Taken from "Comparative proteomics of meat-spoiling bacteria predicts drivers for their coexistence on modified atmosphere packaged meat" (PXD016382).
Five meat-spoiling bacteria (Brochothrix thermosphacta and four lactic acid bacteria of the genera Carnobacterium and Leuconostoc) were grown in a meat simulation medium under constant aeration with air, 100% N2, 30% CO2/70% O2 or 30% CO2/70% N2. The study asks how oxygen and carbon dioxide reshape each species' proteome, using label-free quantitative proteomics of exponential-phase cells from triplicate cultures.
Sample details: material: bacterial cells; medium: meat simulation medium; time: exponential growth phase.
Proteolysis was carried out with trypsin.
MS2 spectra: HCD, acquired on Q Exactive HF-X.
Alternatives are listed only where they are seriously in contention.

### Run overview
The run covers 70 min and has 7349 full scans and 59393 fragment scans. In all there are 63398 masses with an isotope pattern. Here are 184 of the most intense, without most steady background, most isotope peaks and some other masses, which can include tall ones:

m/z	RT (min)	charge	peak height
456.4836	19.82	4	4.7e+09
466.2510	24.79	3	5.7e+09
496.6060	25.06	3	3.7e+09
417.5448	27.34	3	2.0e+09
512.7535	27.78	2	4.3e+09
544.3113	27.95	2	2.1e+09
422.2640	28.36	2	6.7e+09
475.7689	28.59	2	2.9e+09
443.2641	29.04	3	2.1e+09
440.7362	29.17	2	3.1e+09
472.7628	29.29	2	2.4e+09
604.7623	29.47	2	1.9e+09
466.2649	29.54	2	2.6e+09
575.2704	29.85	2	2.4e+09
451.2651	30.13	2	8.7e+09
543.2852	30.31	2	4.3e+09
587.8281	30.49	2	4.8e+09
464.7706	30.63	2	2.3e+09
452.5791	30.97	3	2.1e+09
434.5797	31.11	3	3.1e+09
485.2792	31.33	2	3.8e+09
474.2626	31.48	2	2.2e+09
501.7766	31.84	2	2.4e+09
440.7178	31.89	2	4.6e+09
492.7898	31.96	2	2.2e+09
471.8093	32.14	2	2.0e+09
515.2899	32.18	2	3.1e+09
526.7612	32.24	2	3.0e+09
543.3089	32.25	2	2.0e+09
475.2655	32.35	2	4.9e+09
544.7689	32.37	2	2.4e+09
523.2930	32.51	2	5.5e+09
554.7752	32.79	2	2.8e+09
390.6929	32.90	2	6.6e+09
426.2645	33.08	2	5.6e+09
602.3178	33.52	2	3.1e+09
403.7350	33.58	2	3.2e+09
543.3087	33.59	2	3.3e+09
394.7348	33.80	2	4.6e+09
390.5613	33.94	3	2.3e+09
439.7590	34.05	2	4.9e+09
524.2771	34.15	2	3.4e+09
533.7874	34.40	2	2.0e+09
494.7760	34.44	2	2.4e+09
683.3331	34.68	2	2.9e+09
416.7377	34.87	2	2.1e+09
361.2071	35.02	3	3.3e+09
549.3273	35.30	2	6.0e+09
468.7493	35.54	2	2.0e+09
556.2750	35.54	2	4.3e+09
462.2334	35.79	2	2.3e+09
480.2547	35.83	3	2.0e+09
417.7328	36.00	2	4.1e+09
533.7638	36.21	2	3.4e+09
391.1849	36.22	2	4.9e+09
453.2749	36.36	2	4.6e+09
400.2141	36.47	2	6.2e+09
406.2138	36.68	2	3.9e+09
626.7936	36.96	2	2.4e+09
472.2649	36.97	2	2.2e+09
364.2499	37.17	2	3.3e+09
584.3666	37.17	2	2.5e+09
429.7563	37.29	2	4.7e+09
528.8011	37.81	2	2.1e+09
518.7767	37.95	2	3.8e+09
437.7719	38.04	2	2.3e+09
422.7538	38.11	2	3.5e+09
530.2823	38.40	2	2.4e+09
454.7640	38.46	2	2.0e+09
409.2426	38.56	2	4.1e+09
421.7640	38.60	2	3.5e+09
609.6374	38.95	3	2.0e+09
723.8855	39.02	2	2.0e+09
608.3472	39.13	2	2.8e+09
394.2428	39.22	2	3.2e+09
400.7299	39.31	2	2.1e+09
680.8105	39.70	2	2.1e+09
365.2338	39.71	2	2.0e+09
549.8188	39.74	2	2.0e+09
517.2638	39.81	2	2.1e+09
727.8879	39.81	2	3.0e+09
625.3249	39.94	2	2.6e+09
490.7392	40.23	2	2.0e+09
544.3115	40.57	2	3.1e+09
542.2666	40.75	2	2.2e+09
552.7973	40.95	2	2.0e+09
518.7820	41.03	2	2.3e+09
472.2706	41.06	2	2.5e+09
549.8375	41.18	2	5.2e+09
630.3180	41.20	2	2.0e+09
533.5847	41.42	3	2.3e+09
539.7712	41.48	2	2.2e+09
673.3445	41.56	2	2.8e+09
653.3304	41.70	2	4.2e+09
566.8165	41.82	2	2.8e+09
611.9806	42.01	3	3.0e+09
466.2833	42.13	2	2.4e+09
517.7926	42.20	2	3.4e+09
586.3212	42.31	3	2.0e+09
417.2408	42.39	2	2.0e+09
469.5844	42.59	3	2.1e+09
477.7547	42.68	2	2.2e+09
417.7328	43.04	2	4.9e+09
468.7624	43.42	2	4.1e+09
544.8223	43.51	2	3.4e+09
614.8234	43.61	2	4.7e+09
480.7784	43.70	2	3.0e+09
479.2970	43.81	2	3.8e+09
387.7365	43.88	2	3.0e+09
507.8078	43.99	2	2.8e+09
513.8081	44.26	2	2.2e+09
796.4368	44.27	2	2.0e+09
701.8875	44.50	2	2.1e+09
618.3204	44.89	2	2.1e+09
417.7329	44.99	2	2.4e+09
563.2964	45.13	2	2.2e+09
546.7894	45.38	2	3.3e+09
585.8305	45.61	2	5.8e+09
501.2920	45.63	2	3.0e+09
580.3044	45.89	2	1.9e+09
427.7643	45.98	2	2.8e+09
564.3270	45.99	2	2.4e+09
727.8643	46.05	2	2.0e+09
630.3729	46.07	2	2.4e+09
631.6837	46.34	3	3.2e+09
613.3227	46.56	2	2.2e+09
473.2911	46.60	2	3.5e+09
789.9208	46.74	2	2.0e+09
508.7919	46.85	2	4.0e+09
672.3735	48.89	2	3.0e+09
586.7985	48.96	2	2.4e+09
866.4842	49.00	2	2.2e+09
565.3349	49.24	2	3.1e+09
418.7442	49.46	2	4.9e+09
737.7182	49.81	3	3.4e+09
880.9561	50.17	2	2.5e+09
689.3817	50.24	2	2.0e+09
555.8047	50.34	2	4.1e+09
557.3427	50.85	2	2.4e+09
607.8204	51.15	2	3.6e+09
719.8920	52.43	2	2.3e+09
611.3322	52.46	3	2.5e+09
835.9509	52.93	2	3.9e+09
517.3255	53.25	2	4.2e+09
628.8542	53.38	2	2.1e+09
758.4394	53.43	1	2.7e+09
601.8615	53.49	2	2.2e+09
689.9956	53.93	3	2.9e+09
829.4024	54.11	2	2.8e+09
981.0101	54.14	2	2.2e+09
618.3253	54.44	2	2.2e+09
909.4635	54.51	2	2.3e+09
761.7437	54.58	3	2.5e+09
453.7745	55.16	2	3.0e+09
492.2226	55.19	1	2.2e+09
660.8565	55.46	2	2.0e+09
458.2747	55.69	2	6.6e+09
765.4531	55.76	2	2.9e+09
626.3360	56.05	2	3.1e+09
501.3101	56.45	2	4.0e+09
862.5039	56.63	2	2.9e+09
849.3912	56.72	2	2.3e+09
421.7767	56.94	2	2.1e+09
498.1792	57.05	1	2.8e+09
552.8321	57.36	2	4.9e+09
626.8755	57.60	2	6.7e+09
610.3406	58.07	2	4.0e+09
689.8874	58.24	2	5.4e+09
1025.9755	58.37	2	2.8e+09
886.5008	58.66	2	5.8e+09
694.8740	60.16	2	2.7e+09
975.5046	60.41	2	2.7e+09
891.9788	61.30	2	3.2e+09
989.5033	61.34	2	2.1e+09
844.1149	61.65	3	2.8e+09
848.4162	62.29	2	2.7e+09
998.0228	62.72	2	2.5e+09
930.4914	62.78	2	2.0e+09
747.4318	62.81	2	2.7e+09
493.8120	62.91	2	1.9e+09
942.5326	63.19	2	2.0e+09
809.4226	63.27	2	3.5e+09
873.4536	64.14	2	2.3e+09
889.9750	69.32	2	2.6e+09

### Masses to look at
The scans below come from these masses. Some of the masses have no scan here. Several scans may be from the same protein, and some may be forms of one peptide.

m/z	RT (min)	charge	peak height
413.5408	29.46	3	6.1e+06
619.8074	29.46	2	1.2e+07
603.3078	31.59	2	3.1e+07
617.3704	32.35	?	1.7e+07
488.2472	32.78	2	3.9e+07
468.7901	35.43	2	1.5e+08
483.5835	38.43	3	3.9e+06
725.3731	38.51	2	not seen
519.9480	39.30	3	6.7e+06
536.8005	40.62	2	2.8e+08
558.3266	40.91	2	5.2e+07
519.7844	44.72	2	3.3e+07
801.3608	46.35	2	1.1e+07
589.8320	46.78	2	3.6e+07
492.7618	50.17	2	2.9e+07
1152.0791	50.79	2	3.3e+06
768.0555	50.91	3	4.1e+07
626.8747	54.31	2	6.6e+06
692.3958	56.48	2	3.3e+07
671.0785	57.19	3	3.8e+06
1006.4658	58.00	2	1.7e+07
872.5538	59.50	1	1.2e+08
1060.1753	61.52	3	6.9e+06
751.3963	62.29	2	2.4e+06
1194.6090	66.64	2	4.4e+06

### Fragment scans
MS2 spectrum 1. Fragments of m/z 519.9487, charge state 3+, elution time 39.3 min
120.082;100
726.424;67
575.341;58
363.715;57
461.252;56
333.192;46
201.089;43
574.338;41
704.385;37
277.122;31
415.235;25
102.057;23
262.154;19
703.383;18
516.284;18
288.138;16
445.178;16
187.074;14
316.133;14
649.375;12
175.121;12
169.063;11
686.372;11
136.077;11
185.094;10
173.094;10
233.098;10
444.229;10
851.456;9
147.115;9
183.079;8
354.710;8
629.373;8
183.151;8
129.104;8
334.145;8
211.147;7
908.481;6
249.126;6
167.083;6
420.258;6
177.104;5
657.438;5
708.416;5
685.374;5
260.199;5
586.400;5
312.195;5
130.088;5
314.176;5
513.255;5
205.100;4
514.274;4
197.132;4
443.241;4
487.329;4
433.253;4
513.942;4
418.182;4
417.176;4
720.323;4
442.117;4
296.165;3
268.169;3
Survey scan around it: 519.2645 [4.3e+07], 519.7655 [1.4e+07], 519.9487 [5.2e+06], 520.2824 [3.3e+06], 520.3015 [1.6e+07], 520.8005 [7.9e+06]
Best match: EMPKDHYAVGGILK, probability 90%
Source protein: Tautomerase (C122C_0336, A0A9Q3XSV1)
Assigned peaks:
102.06  a1
649.38  y12^2
136.08  Y immonium
233.10  a2
147.12  y1
129.10  y1-H2O
657.44  y7
260.20  y2
586.40  y6
130.09  y1-NH3
514.27  precursor-NH3^3
487.33  y5
433.25  y12^3
513.94  precursor-H2O^3
720.32  b6-H2O
Likely interfering peptide: EALPLTPNGK (2+), giving b2 201.09, b3 314.18, y4 415.24, y5 516.28, y6 629.37, y7 726.42

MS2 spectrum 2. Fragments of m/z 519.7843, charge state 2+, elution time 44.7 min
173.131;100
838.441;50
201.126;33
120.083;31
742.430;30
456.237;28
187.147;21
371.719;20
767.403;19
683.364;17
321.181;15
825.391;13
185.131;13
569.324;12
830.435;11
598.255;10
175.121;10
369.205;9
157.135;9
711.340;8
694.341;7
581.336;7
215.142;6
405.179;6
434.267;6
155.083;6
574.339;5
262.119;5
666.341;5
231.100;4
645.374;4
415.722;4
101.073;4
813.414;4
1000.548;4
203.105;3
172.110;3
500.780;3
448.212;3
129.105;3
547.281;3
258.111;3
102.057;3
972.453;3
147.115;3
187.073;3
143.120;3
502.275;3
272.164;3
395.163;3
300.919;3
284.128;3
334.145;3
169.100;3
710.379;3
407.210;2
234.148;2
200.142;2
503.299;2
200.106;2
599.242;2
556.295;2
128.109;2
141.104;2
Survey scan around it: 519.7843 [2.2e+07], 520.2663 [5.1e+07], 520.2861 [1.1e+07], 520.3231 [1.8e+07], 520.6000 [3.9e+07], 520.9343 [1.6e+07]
Best match: SLAGEFISSK, probability 99%
Source protein: Exopolyphosphatase (C122C_0193, A0A9Q3SUC7)
Assigned peaks:
173.13  a2
838.44  y8
201.13  b2
120.08  F immonium
767.40  y7
321.18  y3
581.34  y5
405.18  AGEF internal
434.27  y4
129.11  y1-H2O
258.11  AGE internal
102.06  E immonium
147.12  y1
187.07  GE internal
272.16  b3
334.15  GEF internal
710.38  y6
234.15  y2
Likely interfering peptide: AIIPAAGLGTR (2+), giving y1 175.12, b2 185.13, y5 503.30, y6 574.34, y7 645.37, y8 742.43

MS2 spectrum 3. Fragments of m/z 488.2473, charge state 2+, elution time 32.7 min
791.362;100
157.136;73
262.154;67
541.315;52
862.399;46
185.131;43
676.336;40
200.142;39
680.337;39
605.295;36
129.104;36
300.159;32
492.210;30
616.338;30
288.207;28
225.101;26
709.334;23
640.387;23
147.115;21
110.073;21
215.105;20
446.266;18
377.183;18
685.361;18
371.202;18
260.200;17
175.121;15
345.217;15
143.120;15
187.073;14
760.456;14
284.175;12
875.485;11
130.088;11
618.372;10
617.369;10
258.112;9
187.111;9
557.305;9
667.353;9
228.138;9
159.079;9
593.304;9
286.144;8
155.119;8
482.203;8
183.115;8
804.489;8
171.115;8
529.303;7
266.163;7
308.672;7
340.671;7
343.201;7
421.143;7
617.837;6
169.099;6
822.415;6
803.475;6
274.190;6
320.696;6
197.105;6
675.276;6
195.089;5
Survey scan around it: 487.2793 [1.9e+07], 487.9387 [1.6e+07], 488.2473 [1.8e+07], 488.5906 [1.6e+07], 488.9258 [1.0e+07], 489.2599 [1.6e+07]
Best match: LADALDDSR, probability 99%
Source protein: Exopolyphosphatase (C122C_0193, A0A9Q3SUC7)
Assigned peaks:
791.36  y7
157.14  a2
262.15  y2
862.40  y8
185.13  b2
676.34  y6
605.30  y5
300.16  b3
492.21  y4
377.18  y3
175.12  y1
187.07  AD internal
258.11  ADA internal
159.08  AD-CO internal
Likely interfering peptide: NLSHQEIVGLSHK (3+), giving y1 147.12, b2 228.14, y2 284.18, y5 541.32, y6 640.39, b6 709.33, b7 822.42

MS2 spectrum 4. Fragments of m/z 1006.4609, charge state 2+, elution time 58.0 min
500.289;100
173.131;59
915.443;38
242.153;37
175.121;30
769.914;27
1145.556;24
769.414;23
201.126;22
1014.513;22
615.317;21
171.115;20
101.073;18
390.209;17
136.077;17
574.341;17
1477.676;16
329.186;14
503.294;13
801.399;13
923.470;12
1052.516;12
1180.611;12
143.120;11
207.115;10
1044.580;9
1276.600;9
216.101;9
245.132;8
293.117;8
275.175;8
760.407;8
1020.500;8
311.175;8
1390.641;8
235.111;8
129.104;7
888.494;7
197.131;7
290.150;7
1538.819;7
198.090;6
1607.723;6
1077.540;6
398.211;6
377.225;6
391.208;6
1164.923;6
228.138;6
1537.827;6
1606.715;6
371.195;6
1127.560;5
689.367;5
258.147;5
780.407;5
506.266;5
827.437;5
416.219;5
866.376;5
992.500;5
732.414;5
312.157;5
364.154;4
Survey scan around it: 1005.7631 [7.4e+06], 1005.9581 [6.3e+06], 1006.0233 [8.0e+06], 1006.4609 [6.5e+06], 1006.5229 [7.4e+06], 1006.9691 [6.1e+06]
Best match: none found

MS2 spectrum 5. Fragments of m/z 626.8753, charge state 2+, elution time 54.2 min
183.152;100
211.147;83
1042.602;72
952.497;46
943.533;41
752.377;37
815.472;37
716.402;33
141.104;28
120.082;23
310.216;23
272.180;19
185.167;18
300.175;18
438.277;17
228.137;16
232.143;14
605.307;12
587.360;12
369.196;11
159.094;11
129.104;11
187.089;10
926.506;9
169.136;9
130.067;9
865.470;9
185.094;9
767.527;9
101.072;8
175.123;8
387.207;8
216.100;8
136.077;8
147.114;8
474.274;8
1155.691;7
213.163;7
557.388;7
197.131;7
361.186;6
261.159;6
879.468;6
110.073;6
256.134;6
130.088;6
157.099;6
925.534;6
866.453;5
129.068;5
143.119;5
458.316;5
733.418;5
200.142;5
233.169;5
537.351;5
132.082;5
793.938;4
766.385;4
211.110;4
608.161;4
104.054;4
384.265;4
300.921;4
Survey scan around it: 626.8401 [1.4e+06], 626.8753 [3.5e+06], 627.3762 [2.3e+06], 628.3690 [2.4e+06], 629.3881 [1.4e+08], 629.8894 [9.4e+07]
Best match: PIVQVELLEGR, probability 99%
Source protein: Tautomerase (C122C_0336, A0A9Q3XSV1)
Assigned peaks:
183.15  a2
211.15  b2
1042.60  y9
943.53  y8
815.47  y7
716.40  y6
310.22  b3
185.17  IV-CO internal
438.28  b4
228.14  VQ internal
232.14  y2
587.36  y5
926.51  y8-NH3
101.07  Q immonium
175.12  y1
474.27  y4
1155.69  y10
213.16  IV internal
361.19  y3
200.14  VQ-CO internal
537.35  b5

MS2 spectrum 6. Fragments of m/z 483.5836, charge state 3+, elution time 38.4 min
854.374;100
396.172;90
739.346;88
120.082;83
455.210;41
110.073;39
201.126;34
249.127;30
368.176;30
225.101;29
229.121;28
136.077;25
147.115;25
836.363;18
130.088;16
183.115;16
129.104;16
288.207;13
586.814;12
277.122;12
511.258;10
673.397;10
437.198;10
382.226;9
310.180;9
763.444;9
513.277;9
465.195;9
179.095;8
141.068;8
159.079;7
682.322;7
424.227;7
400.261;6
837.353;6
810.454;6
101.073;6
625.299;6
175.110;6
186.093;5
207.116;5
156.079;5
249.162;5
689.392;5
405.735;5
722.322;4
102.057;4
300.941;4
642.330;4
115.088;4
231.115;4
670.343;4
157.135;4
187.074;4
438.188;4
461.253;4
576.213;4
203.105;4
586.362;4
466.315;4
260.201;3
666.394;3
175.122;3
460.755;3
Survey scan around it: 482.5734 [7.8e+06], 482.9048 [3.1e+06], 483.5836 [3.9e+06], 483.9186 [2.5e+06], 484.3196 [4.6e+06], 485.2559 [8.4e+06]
Best match: FEFSQHSSVGPVK, probability 99%
Source protein: Exopolyphosphatase (C122C_0193, A0A9Q3SUC7)
Assigned peaks:
120.08  F immonium
110.07  H immonium
249.13  a2
147.12  y1
130.09  y1-NH3
129.10  y1-H2O
586.81  y11^2
277.12  b2
673.40  y7
513.28  y10^2
400.26  y4
810.45  y8
101.07  Q immonium
405.74  y8^2
102.06  E immonium
642.33  y12-H2O^2
461.25  y9-NH3^2
586.36  y6
460.76  y9-H2O^2

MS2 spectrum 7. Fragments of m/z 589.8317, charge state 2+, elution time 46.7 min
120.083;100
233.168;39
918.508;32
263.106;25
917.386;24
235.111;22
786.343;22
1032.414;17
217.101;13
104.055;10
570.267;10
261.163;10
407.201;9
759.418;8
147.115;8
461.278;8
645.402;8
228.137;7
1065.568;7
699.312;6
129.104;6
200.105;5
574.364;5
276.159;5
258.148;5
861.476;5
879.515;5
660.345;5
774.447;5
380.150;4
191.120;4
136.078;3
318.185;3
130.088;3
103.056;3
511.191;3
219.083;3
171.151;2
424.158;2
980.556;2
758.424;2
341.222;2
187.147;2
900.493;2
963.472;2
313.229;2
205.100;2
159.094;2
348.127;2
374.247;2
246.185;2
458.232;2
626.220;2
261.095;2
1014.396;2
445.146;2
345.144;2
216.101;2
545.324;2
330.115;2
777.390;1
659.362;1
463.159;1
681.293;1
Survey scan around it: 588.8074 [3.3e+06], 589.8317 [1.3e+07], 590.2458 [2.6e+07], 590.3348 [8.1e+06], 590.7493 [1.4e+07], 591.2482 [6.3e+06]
Best match: LFGSEALSQVK, probability 99%
Source protein: Exopolyphosphatase (C122C_0193, A0A9Q3SUC7)
Assigned peaks:
120.08  F immonium
233.17  a2
918.51  y9
261.16  b2
147.12  y1
461.28  y4
645.40  y6
228.14  QV internal
1065.57  y10
129.10  y1-H2O
574.36  y5
861.48  y8
774.45  y7
318.19  b3
130.09  y1-NH3
900.49  y9-H2O
205.10  FG internal
374.25  y3
246.19  y2
345.14  GSEA internal
216.10  SQ internal
Likely interfering peptide: FDMSEYMEK (2+), giving b2 263.11, y2 276.16, y3 407.20, y4 570.27, y5 699.31, y6 786.34, y7 917.39, y8 1032.41

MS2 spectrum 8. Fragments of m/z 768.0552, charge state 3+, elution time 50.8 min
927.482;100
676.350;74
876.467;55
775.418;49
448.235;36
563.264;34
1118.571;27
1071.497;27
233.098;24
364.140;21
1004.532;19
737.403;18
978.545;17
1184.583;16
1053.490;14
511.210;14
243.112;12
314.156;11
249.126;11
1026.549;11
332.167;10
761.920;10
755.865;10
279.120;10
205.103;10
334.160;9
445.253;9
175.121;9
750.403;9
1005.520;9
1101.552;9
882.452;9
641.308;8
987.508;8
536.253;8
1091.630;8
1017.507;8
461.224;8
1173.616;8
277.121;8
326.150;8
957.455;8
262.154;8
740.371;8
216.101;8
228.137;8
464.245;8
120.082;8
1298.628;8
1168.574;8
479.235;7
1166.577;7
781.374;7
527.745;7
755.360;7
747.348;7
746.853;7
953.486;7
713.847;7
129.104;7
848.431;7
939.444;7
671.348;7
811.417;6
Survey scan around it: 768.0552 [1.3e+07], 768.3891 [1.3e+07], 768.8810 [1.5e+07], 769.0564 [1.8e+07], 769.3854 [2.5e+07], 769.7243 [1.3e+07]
Best match: EFLNHTNTNINQTVIDWSR, probability 99%
Source protein: AI-2E family transporter (C122C_1814, A0A9Q3SZM4)
Assigned peaks:
676.35  y5
876.47  y7
775.42  y6
448.24  y3
563.26  y4
1118.57  y9
1071.50  b9
1004.53  y8
1184.58  b10
1053.49  b9-H2O
243.11  NQ internal
249.13  a2
755.87  b13-NH3^2
175.12  y1
1101.55  y9-NH3
641.31  b5
987.51  y8-NH3
536.25  b9^2
277.12  b2
957.46  b8
262.15  y2
216.10  TN internal
228.14  LN internal
120.08  F immonium
1298.63  b11
479.24  b8^2
1166.58  b10-H2O
755.36  b13-H2O^2
713.85  b12^2
939.44  b8-H2O
Likely interfering peptide: MTVLILQPELHNK (2+), giving b2 233.10, b3 332.17, b4 445.25, y6 737.40, y8 978.55, y9 1091.63

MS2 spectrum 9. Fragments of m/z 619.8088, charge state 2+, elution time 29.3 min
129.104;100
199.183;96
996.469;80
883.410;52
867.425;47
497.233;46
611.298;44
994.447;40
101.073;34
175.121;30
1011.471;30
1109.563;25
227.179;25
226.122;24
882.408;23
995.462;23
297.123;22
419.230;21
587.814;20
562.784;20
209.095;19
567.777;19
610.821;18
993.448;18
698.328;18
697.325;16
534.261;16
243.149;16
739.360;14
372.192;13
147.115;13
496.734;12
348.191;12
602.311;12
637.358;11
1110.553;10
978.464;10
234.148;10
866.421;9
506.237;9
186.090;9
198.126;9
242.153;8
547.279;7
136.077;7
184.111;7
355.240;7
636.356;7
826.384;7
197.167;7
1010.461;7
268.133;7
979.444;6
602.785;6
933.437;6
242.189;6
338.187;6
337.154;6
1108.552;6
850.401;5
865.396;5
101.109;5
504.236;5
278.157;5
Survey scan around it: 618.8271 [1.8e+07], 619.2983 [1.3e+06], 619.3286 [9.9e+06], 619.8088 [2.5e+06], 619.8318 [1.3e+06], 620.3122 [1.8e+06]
Best match: NKEQQSWYR, probability 99%
Source protein: AI-2E family transporter (C122C_1814, A0A9Q3SZM4)
Assigned peaks:
996.47  y7
883.41  b7-H2O
867.43  y6
611.30  y4
101.07  Q immonium
175.12  y1
226.12  b2-NH3
562.78  y8^2
698.33  b6-NH3
243.15  b2
739.36  y5
372.19  b3
978.46  y7-H2O
136.08  Y immonium
979.44  y7-NH3
338.19  y2
850.40  y6-NH3
101.11  K immonium

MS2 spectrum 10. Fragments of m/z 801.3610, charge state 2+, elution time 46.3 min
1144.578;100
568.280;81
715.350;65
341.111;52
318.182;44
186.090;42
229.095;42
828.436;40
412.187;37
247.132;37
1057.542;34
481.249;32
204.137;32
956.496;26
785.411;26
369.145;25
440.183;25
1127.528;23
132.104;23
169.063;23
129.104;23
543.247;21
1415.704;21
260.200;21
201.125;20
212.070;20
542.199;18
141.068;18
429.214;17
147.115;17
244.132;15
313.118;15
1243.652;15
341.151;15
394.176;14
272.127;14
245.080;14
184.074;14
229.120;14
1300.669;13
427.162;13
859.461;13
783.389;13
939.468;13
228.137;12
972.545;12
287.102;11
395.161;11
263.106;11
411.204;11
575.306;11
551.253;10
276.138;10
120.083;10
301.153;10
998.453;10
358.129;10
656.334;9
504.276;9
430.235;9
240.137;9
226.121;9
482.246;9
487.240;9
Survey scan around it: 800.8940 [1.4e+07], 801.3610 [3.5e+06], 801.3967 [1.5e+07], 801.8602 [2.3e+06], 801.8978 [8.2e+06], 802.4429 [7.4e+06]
Best match: NNSEFYKDEVEDI, probability 90%
Source protein: AI-2E family transporter (C122C_1814, A0A9Q3SZM4)
Assigned peaks:
229.10  b2
247.13  y2
132.10  y1
212.07  b2-NH3
229.12  y2-H2O
427.16  b4-H2O
120.08  F immonium

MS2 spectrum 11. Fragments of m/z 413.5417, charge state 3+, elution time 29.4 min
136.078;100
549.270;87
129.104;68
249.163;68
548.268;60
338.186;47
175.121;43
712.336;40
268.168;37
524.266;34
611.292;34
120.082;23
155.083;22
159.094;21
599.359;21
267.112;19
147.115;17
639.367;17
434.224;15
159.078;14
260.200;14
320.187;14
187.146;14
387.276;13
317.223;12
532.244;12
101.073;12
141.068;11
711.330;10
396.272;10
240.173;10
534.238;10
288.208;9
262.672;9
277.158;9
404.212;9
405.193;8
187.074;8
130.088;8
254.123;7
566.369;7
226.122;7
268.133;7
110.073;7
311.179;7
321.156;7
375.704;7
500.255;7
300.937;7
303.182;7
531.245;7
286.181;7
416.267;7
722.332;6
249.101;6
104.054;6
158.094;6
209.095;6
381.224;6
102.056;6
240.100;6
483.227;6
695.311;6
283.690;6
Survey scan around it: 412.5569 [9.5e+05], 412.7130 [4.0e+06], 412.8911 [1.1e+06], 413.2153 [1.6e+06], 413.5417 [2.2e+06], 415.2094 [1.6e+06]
Same neutral mass as scan 9, in a different charge state and at about the same time. Recurring here: that scan's y1, y2 and y4.
Best match: NKEQQSWYR, probability 99%
Source protein: AI-2E family transporter (C122C_1814, A0A9Q3SZM4)
Assigned peaks:
136.08  Y immonium
338.19  y2
175.12  y1
524.27  y3
611.29  y4
159.09  W immonium
101.07  Q immonium
254.12  y3-NH3^2
226.12  b2-NH3
321.16  y2-NH3
500.26  b4
722.33  y5-NH3
158.09  y1-NH3
102.06  E immonium
483.23  b4-NH3

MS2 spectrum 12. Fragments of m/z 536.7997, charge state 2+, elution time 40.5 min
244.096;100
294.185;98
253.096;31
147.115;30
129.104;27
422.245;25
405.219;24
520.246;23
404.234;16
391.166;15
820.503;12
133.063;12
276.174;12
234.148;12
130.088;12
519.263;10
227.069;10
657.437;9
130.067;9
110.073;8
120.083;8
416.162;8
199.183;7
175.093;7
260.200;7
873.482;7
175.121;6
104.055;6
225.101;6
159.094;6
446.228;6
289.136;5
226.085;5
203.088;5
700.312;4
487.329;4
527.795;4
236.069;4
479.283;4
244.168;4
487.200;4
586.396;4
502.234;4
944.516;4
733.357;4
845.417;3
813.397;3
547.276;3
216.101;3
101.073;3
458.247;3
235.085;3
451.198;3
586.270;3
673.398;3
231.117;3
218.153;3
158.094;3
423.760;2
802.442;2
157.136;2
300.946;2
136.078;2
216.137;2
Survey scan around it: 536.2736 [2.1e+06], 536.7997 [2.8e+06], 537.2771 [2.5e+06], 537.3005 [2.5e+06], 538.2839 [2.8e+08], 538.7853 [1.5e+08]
Against scan 1, the neutral mass is about 485.24 Da lighter. Shared peaks include that scan's y1, y2, y5, y6 and y7.
Best match: DHYAVGGILK, probability 99%
Source protein: Tautomerase (C122C_0336, A0A9Q3XSV1)
Assigned peaks:
253.10  b2
147.12  y1
129.10  y1-H2O
820.50  y8
130.09  y1-NH3
657.44  y7
110.07  H immonium
416.16  b3
260.20  y2
225.10  a2
700.31  b7
487.33  y5
527.80  precursor-H2O^2
479.28  y9^2
244.17  y5^2
487.20  b4
586.40  y6
813.40  b8
235.09  b2-H2O
586.27  b5
136.08  Y immonium

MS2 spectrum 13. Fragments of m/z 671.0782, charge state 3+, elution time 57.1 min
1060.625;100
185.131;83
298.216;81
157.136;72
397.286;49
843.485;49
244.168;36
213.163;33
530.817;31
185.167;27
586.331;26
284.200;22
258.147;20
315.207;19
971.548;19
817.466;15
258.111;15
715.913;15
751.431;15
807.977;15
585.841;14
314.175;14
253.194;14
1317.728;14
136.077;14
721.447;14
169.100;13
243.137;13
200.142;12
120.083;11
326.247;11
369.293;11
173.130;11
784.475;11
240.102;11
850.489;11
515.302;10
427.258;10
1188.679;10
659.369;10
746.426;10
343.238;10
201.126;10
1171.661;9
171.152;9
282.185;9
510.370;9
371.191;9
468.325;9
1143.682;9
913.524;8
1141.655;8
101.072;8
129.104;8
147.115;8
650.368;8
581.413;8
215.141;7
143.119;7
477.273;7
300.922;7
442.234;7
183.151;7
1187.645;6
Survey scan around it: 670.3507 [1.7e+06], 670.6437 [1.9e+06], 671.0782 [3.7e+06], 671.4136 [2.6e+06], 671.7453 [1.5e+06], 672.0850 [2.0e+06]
Best match: AIIVLAIEQPIEGHVIAPK, probability 99%
Source protein: AI-2E family transporter (C122C_1814, A0A9Q3SZM4)
Assigned peaks:
1060.63  y10
185.13  b2
298.22  b3
157.14  a2
397.29  b4
244.17  y2
213.16  IV internal
530.82  y10^2
185.17  IV-CO internal
586.33  y11-NH3^2
284.20  VLA internal
315.21  y3
258.11  EQ internal
715.91  y13^2
751.43  y14^2
807.98  y15^2
585.84  y11-H2O^2
314.18  AIE internal
1317.73  y12
721.45  y7
169.10  AP internal
243.14  IE internal
326.25  IIV internal
369.29  a4
240.10  EQ-H2O internal
850.49  y8
427.26  LAIE internal
1188.68  y11
659.37  y12^2
1171.66  y11-NH3
282.19  IAP internal
510.37  b5
101.07  Q immonium
129.10  y1-H2O
147.12  y1
650.37  y12-H2O^2
581.41  b6
215.14  IE-CO internal
442.23  AIEQ internal

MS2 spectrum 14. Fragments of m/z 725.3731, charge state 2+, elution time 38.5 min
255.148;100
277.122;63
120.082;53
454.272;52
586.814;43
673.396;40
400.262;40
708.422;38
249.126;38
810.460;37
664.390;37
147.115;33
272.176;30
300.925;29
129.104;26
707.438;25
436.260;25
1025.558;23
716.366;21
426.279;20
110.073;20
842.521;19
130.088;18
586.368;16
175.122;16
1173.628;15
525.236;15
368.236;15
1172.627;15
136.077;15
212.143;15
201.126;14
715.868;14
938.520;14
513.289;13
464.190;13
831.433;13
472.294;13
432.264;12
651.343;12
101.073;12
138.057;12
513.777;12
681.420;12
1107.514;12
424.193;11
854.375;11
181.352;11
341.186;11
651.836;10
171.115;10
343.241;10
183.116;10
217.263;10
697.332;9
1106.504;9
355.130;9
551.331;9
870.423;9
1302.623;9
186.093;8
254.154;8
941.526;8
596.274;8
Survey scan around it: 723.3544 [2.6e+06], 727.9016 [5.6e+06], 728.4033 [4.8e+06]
Best match: FEFSQHSSVGPVK with an M+1 precursor, probability 99%
Source protein: Exopolyphosphatase (C122C_0193, A0A9Q3SUC7)
Assigned peaks:
277.12  b2
120.08  F immonium
586.81  y11^2
673.40  y7
400.26  y4
249.13  a2
810.46  y8
147.12  y1
129.10  y1-H2O
1025.56  y10
716.37  precursor-NH3^2
110.07  H immonium
130.09  y1-NH3
586.37  y6
1173.63  y11+i
1172.63  y11
715.87  precursor-H2O^2
938.52  y9
651.34  y12^2
101.07  Q immonium
1107.51  b10+i
424.19  b3
341.19  SVGP internal
343.24  y3
1106.50  b10
1302.62  b12
254.15  VGP internal

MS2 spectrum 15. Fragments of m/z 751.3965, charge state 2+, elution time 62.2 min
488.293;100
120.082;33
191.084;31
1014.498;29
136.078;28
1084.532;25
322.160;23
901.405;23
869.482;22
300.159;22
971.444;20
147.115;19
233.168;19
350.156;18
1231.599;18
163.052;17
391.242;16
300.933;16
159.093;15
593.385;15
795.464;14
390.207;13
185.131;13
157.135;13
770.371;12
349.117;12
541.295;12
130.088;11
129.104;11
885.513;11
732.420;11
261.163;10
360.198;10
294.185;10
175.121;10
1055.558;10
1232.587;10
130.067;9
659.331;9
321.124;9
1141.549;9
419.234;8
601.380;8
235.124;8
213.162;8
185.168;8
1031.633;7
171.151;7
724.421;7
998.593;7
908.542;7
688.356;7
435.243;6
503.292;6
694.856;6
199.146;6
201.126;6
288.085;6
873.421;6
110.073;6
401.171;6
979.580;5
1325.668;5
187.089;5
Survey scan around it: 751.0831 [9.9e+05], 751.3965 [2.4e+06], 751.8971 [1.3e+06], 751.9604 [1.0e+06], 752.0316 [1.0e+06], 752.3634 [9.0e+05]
Best match: LADFWHMLPPFK, probability 99%
Source protein: Exopolyphosphatase (C122C_0193, A0A9Q3SUC7)
Assigned peaks:
488.29  y4
120.08  F immonium
1014.50  b8
901.41  b7
869.48  y7
300.16  b3
147.12  y1
391.24  y3
159.09  W immonium
185.13  b2
157.14  a2
770.37  b6
130.09  y1-NH3
129.10  y1-H2O
732.42  y6
294.19  y2
1055.56  y8
659.33  y10^2
601.38  y5
435.24  y7^2
694.86  y11^2
873.42  a7
110.07  H immonium

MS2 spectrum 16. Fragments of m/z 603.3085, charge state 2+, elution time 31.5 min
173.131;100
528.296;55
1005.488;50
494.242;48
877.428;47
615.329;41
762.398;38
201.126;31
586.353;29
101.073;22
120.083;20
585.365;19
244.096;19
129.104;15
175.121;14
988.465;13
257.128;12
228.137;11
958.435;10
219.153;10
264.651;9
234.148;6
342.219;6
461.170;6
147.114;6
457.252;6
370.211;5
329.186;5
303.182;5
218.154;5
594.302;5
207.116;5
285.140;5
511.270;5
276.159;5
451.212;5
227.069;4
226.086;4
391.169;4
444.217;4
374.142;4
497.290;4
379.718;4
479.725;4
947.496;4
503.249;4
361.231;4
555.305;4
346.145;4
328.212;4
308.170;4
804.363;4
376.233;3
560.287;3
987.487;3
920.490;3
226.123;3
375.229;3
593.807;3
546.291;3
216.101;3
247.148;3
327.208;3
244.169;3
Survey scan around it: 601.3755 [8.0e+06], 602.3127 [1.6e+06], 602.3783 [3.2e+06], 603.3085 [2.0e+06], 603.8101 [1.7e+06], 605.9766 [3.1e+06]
Best match: TVQDFSPQQR, probability 99%
Source protein: Exopolyphosphatase (C122C_0193, A0A9Q3SUC7)
Assigned peaks:
173.13  a2
528.30  y4
1005.49  y8
494.24  y8-H2O^2
877.43  y7
615.33  y5
762.40  y6
201.13  b2
101.07  Q immonium
120.08  F immonium
244.10  QD internal
175.12  y1
988.47  y8-NH3
257.13  QQ internal
228.14  VQ internal
329.19  b3
303.18  y2
594.30  precursor-H2O^2
511.27  y4-NH3
391.17  QDF internal
444.22  b4
503.25  y8^2
308.17  y5^2
987.49  y8-H2O
226.12  PQ internal
216.10  QD-CO internal

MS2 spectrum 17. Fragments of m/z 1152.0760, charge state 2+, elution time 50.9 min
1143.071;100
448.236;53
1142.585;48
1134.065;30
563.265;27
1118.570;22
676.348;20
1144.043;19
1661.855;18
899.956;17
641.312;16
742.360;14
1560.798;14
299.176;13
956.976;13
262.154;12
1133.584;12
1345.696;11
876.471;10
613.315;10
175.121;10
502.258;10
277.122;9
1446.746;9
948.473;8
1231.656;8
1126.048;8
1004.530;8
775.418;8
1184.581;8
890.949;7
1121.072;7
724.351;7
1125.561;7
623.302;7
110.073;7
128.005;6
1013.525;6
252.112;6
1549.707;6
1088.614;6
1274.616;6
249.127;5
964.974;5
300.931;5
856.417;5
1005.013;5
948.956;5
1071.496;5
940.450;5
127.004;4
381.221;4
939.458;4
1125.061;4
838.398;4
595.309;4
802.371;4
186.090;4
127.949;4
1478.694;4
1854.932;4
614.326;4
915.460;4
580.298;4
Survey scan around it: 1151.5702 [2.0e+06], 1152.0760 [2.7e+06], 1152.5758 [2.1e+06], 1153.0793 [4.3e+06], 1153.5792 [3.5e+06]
Best match: EFLNHTNTNINQTVIDWSR with an M+1 precursor, probability 99%
Source protein: AI-2E family transporter (C122C_1814, A0A9Q3SZM4)
Assigned peaks:
1143.07  precursor-NH3^2
448.24  y3
1142.59  precursor-H2O^2
563.27  y4
1118.57  y9
676.35  y5
1661.86  y14
899.96  y15^2
641.31  b5
742.36  b6
1560.80  y13
956.98  y16^2
262.15  y2
1345.70  y11
876.47  y7
613.32  a5
175.12  y1
277.12  b2
1446.75  y12
948.47  y16-NH3^2
1231.66  y10
1004.53  y8
775.42  y6
1184.58  b10
890.95  y15-H2O^2
724.35  b6-H2O
623.30  b5-H2O
110.07  H immonium
1013.53  y17^2
252.11  NH internal
249.13  a2
1005.01  y17-NH3^2
1071.50  b9
838.40  b7-H2O
1854.93  b16

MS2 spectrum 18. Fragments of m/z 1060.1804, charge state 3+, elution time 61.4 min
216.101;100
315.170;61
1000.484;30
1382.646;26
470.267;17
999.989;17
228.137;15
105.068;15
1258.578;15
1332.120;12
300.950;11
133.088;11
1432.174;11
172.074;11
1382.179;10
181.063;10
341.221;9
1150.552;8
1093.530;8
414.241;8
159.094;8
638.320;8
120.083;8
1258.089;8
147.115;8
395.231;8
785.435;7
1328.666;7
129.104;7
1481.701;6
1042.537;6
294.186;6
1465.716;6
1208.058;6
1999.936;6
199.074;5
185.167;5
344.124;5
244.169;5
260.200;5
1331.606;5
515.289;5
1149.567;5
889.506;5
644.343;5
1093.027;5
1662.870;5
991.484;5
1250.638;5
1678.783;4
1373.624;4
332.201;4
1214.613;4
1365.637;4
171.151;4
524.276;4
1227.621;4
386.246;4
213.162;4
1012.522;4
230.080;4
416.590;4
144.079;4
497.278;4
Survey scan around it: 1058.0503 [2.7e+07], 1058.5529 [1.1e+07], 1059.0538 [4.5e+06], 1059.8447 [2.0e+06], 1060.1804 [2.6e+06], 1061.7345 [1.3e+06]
Best match: SQVVTFTDN[+0.9840]WPSYWHTSQNFINETFK with an M+1 precursor, probability 90%
Source protein: AI-2E family transporter (C122C_1814, A0A9Q3SZM4)
Assigned peaks:
216.10  b2
315.17  b3
1000.48  y16^2+i
1382.65  y22^2
999.99  y16^2
228.14  QV internal
1258.58  y20^2
1332.12  y21^2
1432.17  y23^2
1150.55  y18^2
1093.53  y17^2+i
414.24  b4
159.09  W immonium
638.32  y5
120.08  F immonium
147.12  y1
395.23  y3
1328.67  y11
129.10  y1-H2O
1481.70  y24^2
294.19  y2
1465.72  y12
1208.06  y19^2
199.07  b2-NH3
515.29  b5
644.34  b6-H2O
1093.03  y17^2
991.48  y16-NH3^2
1373.62  y22-H2O^2
524.28  y4
1227.62  y10
386.25  a4
1012.52  y8
497.28  b5-H2O

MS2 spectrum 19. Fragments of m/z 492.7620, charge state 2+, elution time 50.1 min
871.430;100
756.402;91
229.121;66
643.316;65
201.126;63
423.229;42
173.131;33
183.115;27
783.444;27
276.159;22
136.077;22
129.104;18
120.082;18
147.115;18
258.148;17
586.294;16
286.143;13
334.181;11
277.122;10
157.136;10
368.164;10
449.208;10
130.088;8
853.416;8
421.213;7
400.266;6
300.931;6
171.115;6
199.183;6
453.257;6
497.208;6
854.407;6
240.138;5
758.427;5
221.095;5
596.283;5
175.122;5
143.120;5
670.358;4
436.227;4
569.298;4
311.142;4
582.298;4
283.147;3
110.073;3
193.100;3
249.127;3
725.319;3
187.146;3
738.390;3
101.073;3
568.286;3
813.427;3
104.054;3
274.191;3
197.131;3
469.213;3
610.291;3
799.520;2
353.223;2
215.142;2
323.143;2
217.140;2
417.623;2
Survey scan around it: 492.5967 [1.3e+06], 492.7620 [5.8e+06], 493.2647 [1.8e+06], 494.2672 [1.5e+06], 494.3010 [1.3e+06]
Best match: IDLGYFEK, probability 99%
Source protein: Exopolyphosphatase (C122C_0193, A0A9Q3SUC7)
Assigned peaks:
871.43  y7
756.40  y6
229.12  b2
643.32  y5
201.13  a2
423.23  y3
276.16  y2
136.08  Y immonium
129.10  y1-H2O
120.08  F immonium
147.12  y1
258.15  y2-H2O
586.29  y4
286.14  DLG internal
334.18  LGY internal
277.12  FE internal
368.16  GYF internal
449.21  DLGY internal
130.09  y1-NH3
853.42  y7-H2O
171.12  LG internal
497.21  GYFE internal
854.41  y7-NH3
221.10  GY internal
143.12  LG-CO internal
311.14  YF internal
283.15  YF-CO internal
193.10  GY-CO internal
249.13  FE-CO internal
738.39  y6-H2O
568.29  y4-H2O

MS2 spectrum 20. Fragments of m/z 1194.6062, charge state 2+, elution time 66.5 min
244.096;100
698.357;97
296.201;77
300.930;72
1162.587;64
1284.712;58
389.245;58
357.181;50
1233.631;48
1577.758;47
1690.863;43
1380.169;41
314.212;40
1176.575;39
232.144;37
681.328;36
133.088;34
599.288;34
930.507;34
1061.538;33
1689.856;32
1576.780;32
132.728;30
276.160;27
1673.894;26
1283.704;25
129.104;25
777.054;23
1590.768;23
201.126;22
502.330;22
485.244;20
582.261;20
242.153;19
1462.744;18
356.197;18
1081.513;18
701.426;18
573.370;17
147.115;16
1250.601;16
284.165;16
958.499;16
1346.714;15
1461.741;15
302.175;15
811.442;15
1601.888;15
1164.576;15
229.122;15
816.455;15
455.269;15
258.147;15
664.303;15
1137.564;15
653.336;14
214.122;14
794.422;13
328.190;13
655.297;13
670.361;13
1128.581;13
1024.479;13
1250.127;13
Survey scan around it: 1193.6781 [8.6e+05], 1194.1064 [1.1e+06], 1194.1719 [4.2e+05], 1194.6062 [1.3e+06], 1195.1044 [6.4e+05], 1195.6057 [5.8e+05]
Best match: DQLQNVIDDLATMNDQAIIEK with an M+1 precursor, probability 99%
Source protein: Exopolyphosphatase (C122C_0193, A0A9Q3SUC7)
Assigned peaks:
244.10  b2
698.36  b6
1162.59  y10
389.25  y3
357.18  b3
1233.63  y11
1690.86  y15+i
681.33  b6-NH3
599.29  b5
930.51  y8
1061.54  y9
1689.86  y15
1576.78  y14
276.16  y2
129.10  y1-H2O
201.13  ID-CO internal
502.33  y4
485.24  b4
582.26  b5-NH3
242.15  QL internal
1462.74  y13+i
356.20  LQN internal
701.43  y6
573.37  y5
147.12  y1
1346.71  y12
1461.74  y13
811.44  b7
229.12  ID internal
816.46  y7
455.27  LQNV internal
258.15  y2-H2O
1137.56  b10-NH3
214.12  NV internal
794.42  b7-NH3
328.19  VID internal
670.36  a6
1024.48  b9-NH3

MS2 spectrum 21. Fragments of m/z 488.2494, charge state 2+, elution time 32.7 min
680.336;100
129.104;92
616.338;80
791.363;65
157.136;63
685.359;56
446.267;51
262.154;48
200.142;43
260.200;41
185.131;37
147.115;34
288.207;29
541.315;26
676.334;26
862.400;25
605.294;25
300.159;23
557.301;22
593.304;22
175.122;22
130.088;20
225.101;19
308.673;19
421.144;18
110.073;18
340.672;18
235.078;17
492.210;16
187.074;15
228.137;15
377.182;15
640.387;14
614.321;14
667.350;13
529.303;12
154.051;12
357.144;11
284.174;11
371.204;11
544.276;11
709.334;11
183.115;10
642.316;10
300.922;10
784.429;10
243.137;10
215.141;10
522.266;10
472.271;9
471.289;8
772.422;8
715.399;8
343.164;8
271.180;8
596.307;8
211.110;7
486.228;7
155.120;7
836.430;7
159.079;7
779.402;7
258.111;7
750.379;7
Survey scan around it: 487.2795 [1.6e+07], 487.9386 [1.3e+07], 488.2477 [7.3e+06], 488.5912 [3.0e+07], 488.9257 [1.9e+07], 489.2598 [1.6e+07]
The same precursor as scan 3 and at about the same time. Recurring here: scan 3's y1, y2, y3, y4, y5, y6, y7 and y8.
Best match: LADALDDSR, probability 99%
Source protein: Exopolyphosphatase (C122C_0193, A0A9Q3SUC7)
Assigned peaks:
791.36  y7
157.14  a2
262.15  y2
185.13  b2
676.33  y6
862.40  y8
605.29  y5
300.16  b3
175.12  y1
492.21  y4
377.18  y3
258.11  ADA internal

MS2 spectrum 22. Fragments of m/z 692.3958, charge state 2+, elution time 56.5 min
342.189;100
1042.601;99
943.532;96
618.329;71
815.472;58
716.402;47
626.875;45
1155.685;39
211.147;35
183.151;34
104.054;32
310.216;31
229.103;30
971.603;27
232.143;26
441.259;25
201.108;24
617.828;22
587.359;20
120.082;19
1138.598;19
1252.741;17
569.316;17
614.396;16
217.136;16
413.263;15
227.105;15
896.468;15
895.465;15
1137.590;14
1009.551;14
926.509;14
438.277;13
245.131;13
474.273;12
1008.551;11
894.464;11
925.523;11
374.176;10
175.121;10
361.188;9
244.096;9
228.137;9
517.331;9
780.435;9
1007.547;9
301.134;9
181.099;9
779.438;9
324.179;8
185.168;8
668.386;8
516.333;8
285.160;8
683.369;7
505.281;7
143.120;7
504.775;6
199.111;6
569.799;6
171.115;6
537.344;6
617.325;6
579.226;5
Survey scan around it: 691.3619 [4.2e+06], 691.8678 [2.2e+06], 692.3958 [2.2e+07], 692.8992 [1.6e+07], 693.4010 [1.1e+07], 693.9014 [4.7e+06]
Compared with scan 5, this peptide measures about 131.04 Da heavier. Recurring here: that scan's y3, y4, y5, y6, y7, y8, y9 and y10. Moved by the same mass: scan 5's b2 to 342.19 (b3 here), b3 to 441.26 (b4 here), b4 to 569.32 (b5 here), b5 to 668.39 (b6 here).
Best match: MPIVQVELLEGR, probability 99%
Source protein: Tautomerase (C122C_0336, A0A9Q3XSV1)
Assigned peaks:
342.19  b3
1042.60  y9
943.53  y8
815.47  y7
716.40  y6
626.88  y11^2
1155.69  y10
211.15  PI internal
183.15  PI-CO internal
104.05  M immonium
310.22  PIV internal
229.10  b2
232.14  y2
441.26  b4
201.11  a2
587.36  y5
1252.74  y11
569.32  b5
413.26  a4
926.51  y8-NH3
438.28  PIVQ internal
474.27  y4
925.52  y8-H2O
175.12  y1
361.19  y3
228.14  VQ internal
324.18  b3-H2O
668.39  b6
537.34  PIVQV internal

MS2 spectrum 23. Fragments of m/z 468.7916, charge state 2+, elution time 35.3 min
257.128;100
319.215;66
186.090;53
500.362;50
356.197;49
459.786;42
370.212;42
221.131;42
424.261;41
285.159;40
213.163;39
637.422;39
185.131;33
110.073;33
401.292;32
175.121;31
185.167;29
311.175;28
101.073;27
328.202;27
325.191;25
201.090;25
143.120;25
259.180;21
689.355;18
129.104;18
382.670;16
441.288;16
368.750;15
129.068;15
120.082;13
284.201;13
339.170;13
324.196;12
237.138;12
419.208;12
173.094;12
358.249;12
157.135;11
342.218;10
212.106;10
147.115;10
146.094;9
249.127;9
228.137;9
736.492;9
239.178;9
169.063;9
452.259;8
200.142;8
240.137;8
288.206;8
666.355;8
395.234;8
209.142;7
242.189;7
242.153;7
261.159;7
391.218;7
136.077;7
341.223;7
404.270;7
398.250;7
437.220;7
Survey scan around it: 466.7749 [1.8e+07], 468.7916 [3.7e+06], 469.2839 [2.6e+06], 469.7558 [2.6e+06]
Best match: EAVHVILR, probability 99%
Source protein: Tautomerase (C122C_0336, A0A9Q3XSV1)
Assigned peaks:
319.22  y5^2
500.36  y4
459.79  precursor-H2O^2
637.42  y5
110.07  H immonium
401.29  y3
175.12  y1
325.19  b6^2
201.09  b2
368.75  y6^2
419.21  b4-H2O
173.09  a2
736.49  y6
288.21  y2
404.27  y7^2
437.22  b4

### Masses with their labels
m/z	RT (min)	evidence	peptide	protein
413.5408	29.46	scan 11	NKEQQSWYR	AI-2E family transporter (A0A9Q3SZM4)
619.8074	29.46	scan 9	NKEQQSWYR	AI-2E family transporter (A0A9Q3SZM4)
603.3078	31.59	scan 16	TVQDFSPQQR	Exopolyphosphatase (A0A9Q3SUC7)
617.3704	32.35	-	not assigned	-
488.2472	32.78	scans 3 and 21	LADALDDSR	Exopolyphosphatase (A0A9Q3SUC7)
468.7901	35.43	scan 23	EAVHVILR	Tautomerase (A0A9Q3XSV1)
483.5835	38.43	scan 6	FEFSQHSSVGPVK	Exopolyphosphatase (A0A9Q3SUC7)
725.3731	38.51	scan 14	FEFSQHSSVGPVK with an M+1 precursor	Exopolyphosphatase (A0A9Q3SUC7)
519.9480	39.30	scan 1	EMPKDHYAVGGILK	Tautomerase (A0A9Q3XSV1)
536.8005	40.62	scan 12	DHYAVGGILK	Tautomerase (A0A9Q3XSV1)
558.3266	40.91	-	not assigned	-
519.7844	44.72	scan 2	SLAGEFISSK	Exopolyphosphatase (A0A9Q3SUC7)
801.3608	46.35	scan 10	NNSEFYKDEVEDI	AI-2E family transporter (A0A9Q3SZM4)
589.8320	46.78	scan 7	LFGSEALSQVK	Exopolyphosphatase (A0A9Q3SUC7)
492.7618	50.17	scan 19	IDLGYFEK	Exopolyphosphatase (A0A9Q3SUC7)
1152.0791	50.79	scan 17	EFLNHTNTNINQTVIDWSR with an M+1 precursor	AI-2E family transporter (A0A9Q3SZM4)
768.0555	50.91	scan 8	EFLNHTNTNINQTVIDWSR	AI-2E family transporter (A0A9Q3SZM4)
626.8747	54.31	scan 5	PIVQVELLEGR	Tautomerase (A0A9Q3XSV1)
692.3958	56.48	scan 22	MPIVQVELLEGR	Tautomerase (A0A9Q3XSV1)
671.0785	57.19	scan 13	AIIVLAIEQPIEGHVIAPK	AI-2E family transporter (A0A9Q3SZM4)
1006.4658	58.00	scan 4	not assigned	-
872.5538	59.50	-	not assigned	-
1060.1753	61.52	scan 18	SQVVTFTDN[+0.9840]WPSYWHTSQNFINETFK with an M+1 precursor	AI-2E family transporter (A0A9Q3SZM4)
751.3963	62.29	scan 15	LADFWHMLPPFK	Exopolyphosphatase (A0A9Q3SUC7)
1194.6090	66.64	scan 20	DQLQNVIDDLATMNDQAIIEK with an M+1 precursor	Exopolyphosphatase (A0A9Q3SUC7)

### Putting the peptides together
- Scans 1, 5, 12, 22 and 23: 5 peptides of Tautomerase (C122C_0336, A0A9Q3XSV1). These scans cover residues 1-12 and 37-58 of its 61 residues.
- Scans 2, 3, 6, 7, 14, 15, 16, 19, 20 and 21: 8 peptides of Exopolyphosphatase (C122C_0193, A0A9Q3SUC7). These scans cover residues 74-84, 143-150, 153-165, 182-203, 233-253, 411-420 and 432-440 of its 497 residues.
- Scans 8, 9, 10, 11, 13, 17 and 18: 5 peptides of AI-2E family transporter (C122C_1814, A0A9Q3SZM4). These scans cover residues 4-12, 111-136, 145-163, 302-320 and 372-384 of its 384 residues.